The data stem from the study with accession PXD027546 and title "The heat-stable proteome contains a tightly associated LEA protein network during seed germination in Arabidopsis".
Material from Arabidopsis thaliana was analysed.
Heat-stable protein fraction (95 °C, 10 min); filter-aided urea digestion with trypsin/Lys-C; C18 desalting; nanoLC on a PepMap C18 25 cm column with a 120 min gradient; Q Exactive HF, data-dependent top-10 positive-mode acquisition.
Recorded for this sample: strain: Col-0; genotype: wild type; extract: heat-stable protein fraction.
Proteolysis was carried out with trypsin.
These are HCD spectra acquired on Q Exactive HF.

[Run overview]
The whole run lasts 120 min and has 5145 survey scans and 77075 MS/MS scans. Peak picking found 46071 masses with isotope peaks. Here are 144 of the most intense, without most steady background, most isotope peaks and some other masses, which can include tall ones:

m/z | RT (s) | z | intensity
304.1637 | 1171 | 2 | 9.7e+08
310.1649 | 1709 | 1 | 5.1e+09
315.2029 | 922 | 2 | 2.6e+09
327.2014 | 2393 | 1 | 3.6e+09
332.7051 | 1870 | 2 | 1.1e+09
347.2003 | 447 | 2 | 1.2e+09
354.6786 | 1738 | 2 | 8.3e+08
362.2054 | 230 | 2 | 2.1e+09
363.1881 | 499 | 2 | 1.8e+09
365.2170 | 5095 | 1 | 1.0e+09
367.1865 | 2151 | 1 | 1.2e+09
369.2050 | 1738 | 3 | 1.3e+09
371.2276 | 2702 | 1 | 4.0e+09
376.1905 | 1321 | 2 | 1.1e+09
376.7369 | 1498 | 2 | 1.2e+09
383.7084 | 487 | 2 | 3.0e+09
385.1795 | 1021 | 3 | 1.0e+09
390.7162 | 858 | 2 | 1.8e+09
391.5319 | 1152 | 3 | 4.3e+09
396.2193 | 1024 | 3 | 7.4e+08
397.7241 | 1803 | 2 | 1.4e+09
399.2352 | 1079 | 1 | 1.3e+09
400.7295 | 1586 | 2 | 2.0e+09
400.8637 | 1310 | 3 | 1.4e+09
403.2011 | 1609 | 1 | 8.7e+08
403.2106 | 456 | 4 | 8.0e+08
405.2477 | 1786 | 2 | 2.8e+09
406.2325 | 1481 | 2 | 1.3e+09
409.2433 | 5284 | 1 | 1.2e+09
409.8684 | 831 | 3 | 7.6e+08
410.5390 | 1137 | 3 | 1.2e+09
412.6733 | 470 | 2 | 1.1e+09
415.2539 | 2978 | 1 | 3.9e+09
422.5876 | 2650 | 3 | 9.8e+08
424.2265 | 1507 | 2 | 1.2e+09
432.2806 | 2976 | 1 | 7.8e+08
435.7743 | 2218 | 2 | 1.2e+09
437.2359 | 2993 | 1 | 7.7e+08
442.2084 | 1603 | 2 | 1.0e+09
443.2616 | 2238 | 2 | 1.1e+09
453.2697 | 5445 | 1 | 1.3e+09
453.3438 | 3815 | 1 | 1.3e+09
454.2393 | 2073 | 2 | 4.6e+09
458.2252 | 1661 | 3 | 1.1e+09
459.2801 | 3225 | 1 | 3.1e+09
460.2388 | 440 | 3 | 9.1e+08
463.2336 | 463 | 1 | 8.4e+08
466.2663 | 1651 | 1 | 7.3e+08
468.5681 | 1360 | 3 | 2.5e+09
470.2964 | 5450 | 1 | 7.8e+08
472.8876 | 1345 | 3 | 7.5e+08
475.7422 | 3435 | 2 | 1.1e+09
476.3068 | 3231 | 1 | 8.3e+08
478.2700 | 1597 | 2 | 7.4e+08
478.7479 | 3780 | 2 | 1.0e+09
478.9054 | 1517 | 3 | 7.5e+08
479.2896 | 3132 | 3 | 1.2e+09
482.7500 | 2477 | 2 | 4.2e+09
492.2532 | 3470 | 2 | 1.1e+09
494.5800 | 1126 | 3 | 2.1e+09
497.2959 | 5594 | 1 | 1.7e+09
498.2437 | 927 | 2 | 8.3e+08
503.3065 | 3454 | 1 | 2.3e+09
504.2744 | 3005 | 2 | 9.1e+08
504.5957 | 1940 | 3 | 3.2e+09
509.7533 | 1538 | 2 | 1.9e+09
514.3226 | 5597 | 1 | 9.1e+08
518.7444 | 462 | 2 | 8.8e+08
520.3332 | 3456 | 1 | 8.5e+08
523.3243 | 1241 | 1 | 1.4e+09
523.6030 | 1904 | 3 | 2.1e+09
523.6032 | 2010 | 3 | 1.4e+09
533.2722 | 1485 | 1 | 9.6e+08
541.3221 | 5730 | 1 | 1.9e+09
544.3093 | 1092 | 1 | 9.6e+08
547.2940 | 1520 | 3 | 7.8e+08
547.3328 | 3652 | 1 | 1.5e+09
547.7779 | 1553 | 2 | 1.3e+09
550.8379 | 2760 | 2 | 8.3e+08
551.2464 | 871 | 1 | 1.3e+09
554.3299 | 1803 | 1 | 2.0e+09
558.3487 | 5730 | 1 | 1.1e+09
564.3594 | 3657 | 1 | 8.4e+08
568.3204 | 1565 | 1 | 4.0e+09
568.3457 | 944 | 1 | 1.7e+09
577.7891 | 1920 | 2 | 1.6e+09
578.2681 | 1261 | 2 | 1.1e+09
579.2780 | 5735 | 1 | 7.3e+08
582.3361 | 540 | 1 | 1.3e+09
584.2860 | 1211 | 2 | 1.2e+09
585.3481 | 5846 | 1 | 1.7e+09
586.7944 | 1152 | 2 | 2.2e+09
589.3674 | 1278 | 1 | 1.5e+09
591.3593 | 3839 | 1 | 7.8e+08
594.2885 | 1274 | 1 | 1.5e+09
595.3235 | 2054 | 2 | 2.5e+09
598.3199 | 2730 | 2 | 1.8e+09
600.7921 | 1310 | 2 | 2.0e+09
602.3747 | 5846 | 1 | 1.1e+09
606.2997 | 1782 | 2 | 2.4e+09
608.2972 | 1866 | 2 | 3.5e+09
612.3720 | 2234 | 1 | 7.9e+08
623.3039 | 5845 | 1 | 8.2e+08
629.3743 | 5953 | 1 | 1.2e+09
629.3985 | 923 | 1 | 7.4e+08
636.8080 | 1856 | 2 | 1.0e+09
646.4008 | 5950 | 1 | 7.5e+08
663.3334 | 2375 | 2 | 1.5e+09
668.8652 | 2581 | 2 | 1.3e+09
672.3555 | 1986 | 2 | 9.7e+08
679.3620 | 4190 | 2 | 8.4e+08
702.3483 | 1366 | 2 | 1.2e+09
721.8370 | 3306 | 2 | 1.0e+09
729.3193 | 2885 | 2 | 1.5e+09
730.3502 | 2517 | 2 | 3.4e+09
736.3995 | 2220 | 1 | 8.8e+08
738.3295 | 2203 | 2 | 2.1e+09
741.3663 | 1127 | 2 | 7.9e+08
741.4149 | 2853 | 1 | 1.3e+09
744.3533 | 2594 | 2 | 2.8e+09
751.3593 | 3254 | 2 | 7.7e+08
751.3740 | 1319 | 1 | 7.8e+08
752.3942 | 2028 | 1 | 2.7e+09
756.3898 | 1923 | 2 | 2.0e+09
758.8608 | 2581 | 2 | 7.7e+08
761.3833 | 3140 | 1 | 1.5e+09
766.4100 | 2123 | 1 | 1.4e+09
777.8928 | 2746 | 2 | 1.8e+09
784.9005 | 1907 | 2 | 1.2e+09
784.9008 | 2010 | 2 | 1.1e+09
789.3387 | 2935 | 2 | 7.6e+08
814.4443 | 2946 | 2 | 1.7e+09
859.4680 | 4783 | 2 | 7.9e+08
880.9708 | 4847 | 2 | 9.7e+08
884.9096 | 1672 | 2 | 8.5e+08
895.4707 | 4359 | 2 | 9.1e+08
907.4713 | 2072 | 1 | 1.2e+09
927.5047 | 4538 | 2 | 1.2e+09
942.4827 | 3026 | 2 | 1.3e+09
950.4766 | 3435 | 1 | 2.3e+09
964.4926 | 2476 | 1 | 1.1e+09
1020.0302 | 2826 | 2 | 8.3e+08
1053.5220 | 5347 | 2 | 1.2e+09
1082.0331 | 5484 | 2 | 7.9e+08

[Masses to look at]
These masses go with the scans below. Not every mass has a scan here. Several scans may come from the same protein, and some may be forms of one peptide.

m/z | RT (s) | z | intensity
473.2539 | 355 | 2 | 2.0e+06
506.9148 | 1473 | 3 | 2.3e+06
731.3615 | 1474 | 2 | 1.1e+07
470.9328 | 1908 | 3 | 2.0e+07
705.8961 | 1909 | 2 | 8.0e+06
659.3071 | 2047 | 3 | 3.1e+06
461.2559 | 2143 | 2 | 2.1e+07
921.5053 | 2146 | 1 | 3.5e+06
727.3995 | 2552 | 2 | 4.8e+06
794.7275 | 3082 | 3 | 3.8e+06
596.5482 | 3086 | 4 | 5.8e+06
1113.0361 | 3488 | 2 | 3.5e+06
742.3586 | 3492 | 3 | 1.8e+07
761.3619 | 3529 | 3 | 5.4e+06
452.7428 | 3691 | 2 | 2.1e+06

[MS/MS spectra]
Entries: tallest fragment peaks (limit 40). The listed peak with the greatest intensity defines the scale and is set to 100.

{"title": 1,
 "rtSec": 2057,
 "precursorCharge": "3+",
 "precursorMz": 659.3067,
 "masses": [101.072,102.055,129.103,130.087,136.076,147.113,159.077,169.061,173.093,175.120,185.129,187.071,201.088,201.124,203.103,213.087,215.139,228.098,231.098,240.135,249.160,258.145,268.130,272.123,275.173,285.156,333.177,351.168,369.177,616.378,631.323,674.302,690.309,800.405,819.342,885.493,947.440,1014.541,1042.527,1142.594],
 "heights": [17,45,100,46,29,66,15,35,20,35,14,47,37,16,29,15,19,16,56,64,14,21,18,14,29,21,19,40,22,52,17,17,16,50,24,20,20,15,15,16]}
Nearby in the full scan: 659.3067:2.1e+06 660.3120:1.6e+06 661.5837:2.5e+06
Shortlist:
* EGVTEIAEAEKENNEGEK | 0.90
Protein: Methyl-CpG-binding domain-containing protein 10 (MBD10, Q9XI36)
Ion assignments:
102.055: a1
129.103: y1-H2O
130.087: y1-NH3
147.113: y1
159.077: a2
169.061: b2-H2O
187.071: b2
258.145: a3
268.130: b3-H2O
272.123: int. AEA
333.177: y3
369.177: b4-H2O
674.302: y12(2+)
690.309: y6
819.342: y7
947.440: y8

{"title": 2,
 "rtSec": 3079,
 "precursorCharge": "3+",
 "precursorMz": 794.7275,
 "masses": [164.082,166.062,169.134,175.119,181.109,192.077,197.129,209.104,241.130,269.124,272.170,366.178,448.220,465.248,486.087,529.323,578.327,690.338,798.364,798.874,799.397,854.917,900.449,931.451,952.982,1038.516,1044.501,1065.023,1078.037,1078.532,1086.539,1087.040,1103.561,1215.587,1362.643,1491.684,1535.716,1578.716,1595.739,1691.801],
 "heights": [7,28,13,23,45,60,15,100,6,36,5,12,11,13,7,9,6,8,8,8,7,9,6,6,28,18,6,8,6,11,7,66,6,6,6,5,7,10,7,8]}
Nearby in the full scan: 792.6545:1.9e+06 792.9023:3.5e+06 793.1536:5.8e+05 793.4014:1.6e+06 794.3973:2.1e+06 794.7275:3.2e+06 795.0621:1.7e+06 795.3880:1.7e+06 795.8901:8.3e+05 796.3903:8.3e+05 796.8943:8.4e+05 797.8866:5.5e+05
Shortlist:
* AHPGNPVISEFEWTTGETPRR at M+1 | 0.90
Protein: Methyl-CpG-binding domain-containing protein 10 (MBD10, Q9XI36)
Ion assignments:
169.134: int. PV-CO
175.119: y1
181.109: a2
197.129: int. PV
209.104: b2
269.124: int. PGN
366.178: int. PGNP
465.248: int. PGNPV
529.323: y4
578.327: int. PGNPVI
690.338: y11(2+)
798.364: y13(2+)
799.397: y7-NH3
854.917: y14(2+)
900.449: y8-NH3
952.982: y16(2+)
1038.516: y18(2+)
1078.037: y19-H2O(2+)
1078.532: y19-NH3(2+)
1086.539: y9-NH3
1087.040: y19(2+)
1103.561: y9
1215.587: y10-NH3
1362.643: y11-NH3
1491.684: y12-NH3
1578.716: y13-NH3
1595.739: y13
1691.801: y14-NH3

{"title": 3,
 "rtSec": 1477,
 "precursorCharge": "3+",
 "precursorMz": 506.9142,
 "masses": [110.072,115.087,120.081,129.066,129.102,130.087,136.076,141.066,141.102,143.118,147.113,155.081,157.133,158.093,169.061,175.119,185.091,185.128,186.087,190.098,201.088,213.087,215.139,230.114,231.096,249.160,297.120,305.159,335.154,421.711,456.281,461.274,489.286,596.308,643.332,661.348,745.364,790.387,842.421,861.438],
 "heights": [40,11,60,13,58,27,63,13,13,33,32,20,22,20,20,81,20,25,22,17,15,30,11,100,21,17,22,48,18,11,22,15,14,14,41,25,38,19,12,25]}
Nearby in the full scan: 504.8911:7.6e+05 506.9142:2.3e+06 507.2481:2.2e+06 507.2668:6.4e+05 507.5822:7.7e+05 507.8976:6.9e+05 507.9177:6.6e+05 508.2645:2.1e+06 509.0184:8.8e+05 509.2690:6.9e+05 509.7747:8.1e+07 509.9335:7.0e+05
Shortlist:
* EGQTEIAEAEK[+57.0215]EK | 0.20
* EGQTEIAEAEKE[+57.0215]K | 0.20
Same sequence; the site is what is uncertain.
Protein: Methyl-CpG-binding domain-containing protein 10 (MBD10, Q9XI36), if the peptide is right
Ion assignments for the first candidate:
129.102: y1-H2O
130.087: y1-NH3
147.113: y1
169.061: b2-H2O
297.120: b3-H2O
461.274: y3
643.332: y5-H2O
661.348: y5
790.387: y6
861.438: y7

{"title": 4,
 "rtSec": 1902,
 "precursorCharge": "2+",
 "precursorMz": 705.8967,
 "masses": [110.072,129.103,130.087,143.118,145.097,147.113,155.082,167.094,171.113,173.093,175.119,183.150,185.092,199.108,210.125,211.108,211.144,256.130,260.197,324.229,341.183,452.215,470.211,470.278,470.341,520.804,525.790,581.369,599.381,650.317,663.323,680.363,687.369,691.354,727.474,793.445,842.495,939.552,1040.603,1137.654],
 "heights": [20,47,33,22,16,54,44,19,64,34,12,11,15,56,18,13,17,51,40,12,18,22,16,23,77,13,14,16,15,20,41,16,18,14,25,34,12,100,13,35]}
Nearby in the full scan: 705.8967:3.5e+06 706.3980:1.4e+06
Shortlist:
* ATTPTPDKEPLLK | 0.99
Protein: Methyl-CpG-binding domain-containing protein 10 (MBD10, Q9XI36)
Ion assignments:
129.103: y1-H2O
130.087: y1-NH3
145.097: a2
147.113: y1
155.082: b2-H2O
171.113: int. TP-CO
173.093: b2
183.150: int. PL-CO
199.108: int. TP
211.144: int. PL
256.130: b3-H2O
260.197: y2
324.229: int. PLL
341.183: int. PDK
470.278: y8(2+)
520.804: y9(2+)
581.369: y5-H2O
599.381: y5
680.363: int. PDKEPL
727.474: y6
842.495: y7
939.552: y8
1040.603: y9
1137.654: y10

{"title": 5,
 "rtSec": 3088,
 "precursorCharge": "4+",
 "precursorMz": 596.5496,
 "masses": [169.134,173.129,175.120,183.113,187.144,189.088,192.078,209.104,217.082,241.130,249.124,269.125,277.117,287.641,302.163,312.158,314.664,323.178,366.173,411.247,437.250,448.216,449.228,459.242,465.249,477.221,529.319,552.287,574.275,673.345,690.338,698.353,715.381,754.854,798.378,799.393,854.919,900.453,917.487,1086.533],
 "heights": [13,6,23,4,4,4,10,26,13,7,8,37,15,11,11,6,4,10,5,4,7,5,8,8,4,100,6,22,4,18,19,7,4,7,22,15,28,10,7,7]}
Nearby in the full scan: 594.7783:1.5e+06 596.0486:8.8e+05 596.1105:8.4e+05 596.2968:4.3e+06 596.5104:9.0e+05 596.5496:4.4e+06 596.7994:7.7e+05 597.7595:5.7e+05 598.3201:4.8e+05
Shortlist:
* AHPGNPVISEFEWTTGETPRR at M+2 | 0.99
Protein: Methyl-CpG-binding domain-containing protein 10 (MBD10, Q9XI36)
Ion assignments:
175.120: y1
189.088: int. SE-CO
209.104: b2
217.082: int. SE
249.124: int. EF-CO
269.125: int. PGN
277.117: int. EF
287.641: b6(2+)
411.247: y3-NH3
449.228: a5
459.242: y8(2+)
465.249: int. PGNPV
477.221: b5
529.319: y4
552.287: y9(2+)
574.275: b6
673.345: b7
690.338: y11(2+)
698.353: y6-NH3
715.381: y6
754.854: y12(2+)
798.378: y13(2+)
854.919: y14(2+)
900.453: y8-NH3
917.487: y8
1086.533: y9-NH3

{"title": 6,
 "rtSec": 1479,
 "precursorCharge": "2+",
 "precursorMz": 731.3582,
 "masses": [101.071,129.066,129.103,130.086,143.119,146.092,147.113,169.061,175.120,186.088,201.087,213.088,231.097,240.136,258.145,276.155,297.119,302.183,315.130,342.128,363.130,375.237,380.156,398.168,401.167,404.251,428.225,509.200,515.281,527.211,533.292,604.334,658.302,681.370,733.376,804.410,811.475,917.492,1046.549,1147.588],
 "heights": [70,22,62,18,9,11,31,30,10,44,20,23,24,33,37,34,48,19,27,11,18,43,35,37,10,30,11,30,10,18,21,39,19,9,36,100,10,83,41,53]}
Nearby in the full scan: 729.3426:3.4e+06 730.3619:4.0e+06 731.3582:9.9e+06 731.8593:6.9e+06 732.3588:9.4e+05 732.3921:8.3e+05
Shortlist:
* EGQTEIAEAEKEK | 0.99
Protein: Methyl-CpG-binding domain-containing protein 10 (MBD10, Q9XI36)
Ion assignments:
101.071: imm Q
129.103: y1-H2O
130.086: y1-NH3
147.113: y1
169.061: b2-H2O
186.088: int. GQ
201.087: int. AE
213.088: int. TE-H2O
231.097: int. TE
258.145: y2-H2O
276.155: y2
297.119: b3-H2O
315.130: b3
398.168: b4-H2O
401.167: int. AEAE
404.251: y3
515.281: y4-H2O
527.211: b5-H2O
533.292: y4
604.334: y5
658.302: b6
733.376: y6
804.410: y7
917.492: y8
1046.549: y9
1147.588: y10

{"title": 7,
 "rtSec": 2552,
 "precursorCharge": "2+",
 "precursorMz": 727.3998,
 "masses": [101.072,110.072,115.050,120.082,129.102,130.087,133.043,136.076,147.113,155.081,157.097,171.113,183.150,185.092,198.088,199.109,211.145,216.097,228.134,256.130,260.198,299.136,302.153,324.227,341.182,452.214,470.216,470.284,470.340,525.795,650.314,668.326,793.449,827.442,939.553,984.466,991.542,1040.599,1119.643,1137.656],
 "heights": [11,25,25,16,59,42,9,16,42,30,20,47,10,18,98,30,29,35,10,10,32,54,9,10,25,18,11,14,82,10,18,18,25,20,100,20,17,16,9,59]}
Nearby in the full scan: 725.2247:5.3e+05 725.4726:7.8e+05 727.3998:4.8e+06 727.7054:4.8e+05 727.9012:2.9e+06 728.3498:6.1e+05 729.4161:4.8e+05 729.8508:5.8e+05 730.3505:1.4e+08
Relative to scan 4, this peptide measures about 43.01 Da heavier. The peaks in common include that scan's y1, y2, y8, y8(2+), y9 and y10. Moved by the same mass: that scan's b2 to 216.097.
Shortlist:
* [+43.0058]-ATTPTPDKEPLLK | 0.85
Protein: Methyl-CpG-binding domain-containing protein 10 (MBD10, Q9XI36)
Ion assignments:
115.050: b1
129.102: y1-H2O
130.087: y1-NH3
147.113: y1
171.113: int. TP-CO
183.150: int. PL-CO
198.088: b2-H2O
199.109: int. TP
211.145: int. PL
216.097: b2
260.198: y2
299.136: b3-H2O
324.227: int. PLL
341.182: int. PDK
470.284: y8(2+)
470.340: y4
668.326: int. PTPDKE
939.553: y8
984.466: b9
1040.599: y9
1119.643: y10-H2O
1137.656: y10

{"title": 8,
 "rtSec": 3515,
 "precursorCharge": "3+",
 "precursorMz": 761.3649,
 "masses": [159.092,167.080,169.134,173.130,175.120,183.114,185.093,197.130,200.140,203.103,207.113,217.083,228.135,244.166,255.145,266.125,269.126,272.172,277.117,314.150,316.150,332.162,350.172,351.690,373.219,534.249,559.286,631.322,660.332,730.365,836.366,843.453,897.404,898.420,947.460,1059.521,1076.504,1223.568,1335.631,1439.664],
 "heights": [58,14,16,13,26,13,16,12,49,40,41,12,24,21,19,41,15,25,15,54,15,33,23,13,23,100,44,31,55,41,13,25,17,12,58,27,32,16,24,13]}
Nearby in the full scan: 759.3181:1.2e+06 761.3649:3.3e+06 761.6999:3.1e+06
Shortlist:
* [+57.0215]-AHPGNPVISEFEWTTGETPR | 0.35
* AH[+57.0215]PGNPVISEFEWTTGETPR | 0.35
Same sequence; the site is what is uncertain.
Protein: Methyl-CpG-binding domain-containing protein 10 (MBD10, Q9XI36), if the peptide is right
Ion assignments for the first candidate:
159.092: imm W
169.134: int. PV-CO
175.120: y1
185.093: int. TT-H2O
197.130: int. PV
203.103: int. TT
217.083: int. SE
255.145: y2-NH3
266.125: b2
269.126: int. PGN
272.172: y2
277.117: int. EF
316.150: b6(2+)
373.219: y3
534.249: b5
559.286: y5
660.332: y6
730.365: b7
843.453: b8
947.460: y8
1059.521: b10
1076.504: y9
1223.568: y10
1335.631: b12
1439.664: y12

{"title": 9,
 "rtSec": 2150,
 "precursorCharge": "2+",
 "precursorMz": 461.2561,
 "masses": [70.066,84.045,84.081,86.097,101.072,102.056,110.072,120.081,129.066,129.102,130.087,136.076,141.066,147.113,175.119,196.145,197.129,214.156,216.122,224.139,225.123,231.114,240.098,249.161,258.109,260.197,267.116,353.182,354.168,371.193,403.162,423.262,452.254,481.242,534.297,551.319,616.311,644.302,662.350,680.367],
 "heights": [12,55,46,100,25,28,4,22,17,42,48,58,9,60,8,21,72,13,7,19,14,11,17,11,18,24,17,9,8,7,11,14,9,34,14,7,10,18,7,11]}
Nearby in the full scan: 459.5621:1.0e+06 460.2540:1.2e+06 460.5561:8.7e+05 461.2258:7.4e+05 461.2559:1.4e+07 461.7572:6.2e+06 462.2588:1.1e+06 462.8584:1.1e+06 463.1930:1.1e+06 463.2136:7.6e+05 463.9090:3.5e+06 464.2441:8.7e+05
Shortlist:
* QLEQYLK | 0.99
Protein: Methyl-CpG-binding domain-containing protein 10 (MBD10, Q9XI36) (or a close relative)
Ion assignments:
84.045: imm E-H2O
84.081: imm K-NH3
86.097: imm L/I
101.072: a1
102.056: imm E
129.102: y1-H2O
130.087: y1-NH3
136.076: imm Y
147.113: y1
214.156: a2
224.139: b2-H2O
225.123: b2-NH3
240.098: int. EQ-H2O
258.109: int. EQ
260.197: y2
353.182: b3-H2O
354.168: b3-NH3
371.193: b3
423.262: y3
452.254: precursor-H2O(2+)
481.242: b4-H2O
534.297: y4-NH3
551.319: y4
644.302: b5-H2O
662.350: y5-H2O
680.367: y5

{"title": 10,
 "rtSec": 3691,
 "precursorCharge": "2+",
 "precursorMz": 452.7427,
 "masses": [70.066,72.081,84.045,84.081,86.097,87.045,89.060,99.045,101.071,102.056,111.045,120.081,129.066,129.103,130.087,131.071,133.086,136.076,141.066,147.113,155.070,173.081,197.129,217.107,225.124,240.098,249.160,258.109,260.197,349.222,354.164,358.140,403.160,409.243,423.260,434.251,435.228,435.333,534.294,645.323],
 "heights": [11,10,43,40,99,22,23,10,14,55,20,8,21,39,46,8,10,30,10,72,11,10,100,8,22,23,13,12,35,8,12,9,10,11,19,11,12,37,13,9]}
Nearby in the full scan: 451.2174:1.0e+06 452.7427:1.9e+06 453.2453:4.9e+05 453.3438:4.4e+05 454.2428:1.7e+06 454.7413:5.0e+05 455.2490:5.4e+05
Compared with scan 9, this peptide measures about 17.03 Da lighter. Recurring here: scan 9's y1, y2 and y3. Moved by the same mass: that scan's b3 to 354.164.
Shortlist:
* [-17.0265]-QLEQYLK | 0.98
Protein: Methyl-CpG-binding domain-containing protein 10 (MBD10, Q9XI36) (or a close relative)
Ion assignments:
84.045: a1
84.081: imm K-NH3
86.097: imm L/I
101.071: imm Q
102.056: imm E
129.103: y1-H2O
130.087: y1-NH3
136.076: imm Y
147.113: y1
197.129: a2
225.124: b2
240.098: int. EQ-H2O
258.109: int. EQ
260.197: y2
354.164: b3
423.260: y3
534.294: y4-NH3

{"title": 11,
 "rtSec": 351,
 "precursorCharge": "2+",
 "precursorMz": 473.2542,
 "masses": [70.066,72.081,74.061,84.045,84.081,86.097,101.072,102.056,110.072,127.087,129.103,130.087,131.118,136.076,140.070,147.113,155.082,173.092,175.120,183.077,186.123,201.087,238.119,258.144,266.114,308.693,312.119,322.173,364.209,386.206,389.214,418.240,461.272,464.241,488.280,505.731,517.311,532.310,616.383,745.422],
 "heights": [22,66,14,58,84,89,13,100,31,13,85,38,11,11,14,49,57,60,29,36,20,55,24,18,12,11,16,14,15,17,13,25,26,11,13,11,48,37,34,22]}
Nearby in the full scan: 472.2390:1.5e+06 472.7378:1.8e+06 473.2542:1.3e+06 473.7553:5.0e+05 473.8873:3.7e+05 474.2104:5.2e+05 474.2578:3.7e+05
Shortlist:
* EAEVVRDK | 0.90
Protein: Methyl-CpG-binding domain-containing protein 10 (MBD10, Q9XI36)
Ion assignments:
72.081: imm V
84.045: imm E-H2O
84.081: imm K-NH3
102.056: a1
129.103: y1-H2O
130.087: y1-NH3
147.113: y1
173.092: a2
183.077: b2-H2O
201.087: b2
308.693: y5(2+)
312.119: b3-H2O
364.209: y6-H2O(2+)
418.240: y3
517.311: y4
616.383: y5
745.422: y6

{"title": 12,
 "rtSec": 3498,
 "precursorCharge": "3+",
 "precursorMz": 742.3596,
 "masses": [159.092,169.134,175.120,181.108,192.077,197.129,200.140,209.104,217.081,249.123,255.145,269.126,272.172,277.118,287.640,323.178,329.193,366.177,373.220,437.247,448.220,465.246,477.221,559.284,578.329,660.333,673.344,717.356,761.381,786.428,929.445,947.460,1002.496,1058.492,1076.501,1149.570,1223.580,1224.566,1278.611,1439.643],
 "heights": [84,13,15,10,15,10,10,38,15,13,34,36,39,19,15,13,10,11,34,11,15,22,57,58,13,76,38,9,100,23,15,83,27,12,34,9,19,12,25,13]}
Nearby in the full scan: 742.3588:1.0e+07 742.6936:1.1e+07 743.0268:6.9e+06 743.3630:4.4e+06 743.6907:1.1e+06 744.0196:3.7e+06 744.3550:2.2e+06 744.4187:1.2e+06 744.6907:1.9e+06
Shortlist:
* AHPGNPVISEFEWTTGETPR | 0.99
Protein: Methyl-CpG-binding domain-containing protein 10 (MBD10, Q9XI36)
Ion assignments:
159.092: imm W
169.134: int. PV-CO
175.120: y1
181.108: a2
197.129: int. PV
209.104: b2
217.081: int. SE
249.123: int. EF-CO
255.145: y2-NH3
269.126: int. PGN
272.172: y2
277.118: int. EF
287.640: b6(2+)
366.177: int. PGNP
373.220: y3
465.246: int. PGNPV
477.221: b5
559.284: y5
578.329: int. PGNPVI
660.333: y6
673.344: b7
761.381: y7
786.428: b8
929.445: y8-H2O
947.460: y8
1002.496: b10
1058.492: y9-H2O
1076.501: y9
1149.570: b11
1223.580: y10
1278.611: b12
1439.643: y12

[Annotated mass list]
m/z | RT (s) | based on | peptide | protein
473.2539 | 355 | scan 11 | EAEVVRDK | MBD10
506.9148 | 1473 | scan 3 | EGQTEIAEAEK[+57.0215]EK (only a guess) | MBD10, if the peptide is right
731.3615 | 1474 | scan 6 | EGQTEIAEAEKEK | MBD10
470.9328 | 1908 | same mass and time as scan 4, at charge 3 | ATTPTPDKEPLLK | MBD10
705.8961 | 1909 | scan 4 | ATTPTPDKEPLLK | MBD10
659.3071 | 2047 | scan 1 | EGVTEIAEAEKENNEGEK | MBD10
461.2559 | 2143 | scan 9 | QLEQYLK | MBD10 (or a close relative)
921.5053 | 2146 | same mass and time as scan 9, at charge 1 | QLEQYLK | MBD10 (or a close relative)
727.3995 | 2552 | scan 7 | [+43.0058]-ATTPTPDKEPLLK | MBD10
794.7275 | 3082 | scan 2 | AHPGNPVISEFEWTTGETPRR at M+1 | MBD10
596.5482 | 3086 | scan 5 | AHPGNPVISEFEWTTGETPRR at M+2 | MBD10
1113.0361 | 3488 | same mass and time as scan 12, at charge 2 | AHPGNPVISEFEWTTGETPR | MBD10
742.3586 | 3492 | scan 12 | AHPGNPVISEFEWTTGETPR | MBD10
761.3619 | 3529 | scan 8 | [+57.0215]-AHPGNPVISEFEWTTGETPR (only a guess) | MBD10, if the peptide is right
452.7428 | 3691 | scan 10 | [-17.0265]-QLEQYLK | MBD10 (or a close relative)

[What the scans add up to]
- Scans 1, 2, 4, 5, 6, 7, 9, 10, 11 and 12: 7 peptides of Methyl-CpG-binding domain-containing protein 10 (MBD10, Q9XI36). These scans cover residues 50-77, 87-99, 146-163, 181-193 and 204-211 of its 384 residues. 1 of the peptides could also come from a close relative. Scans 3 and 8 may belong here too.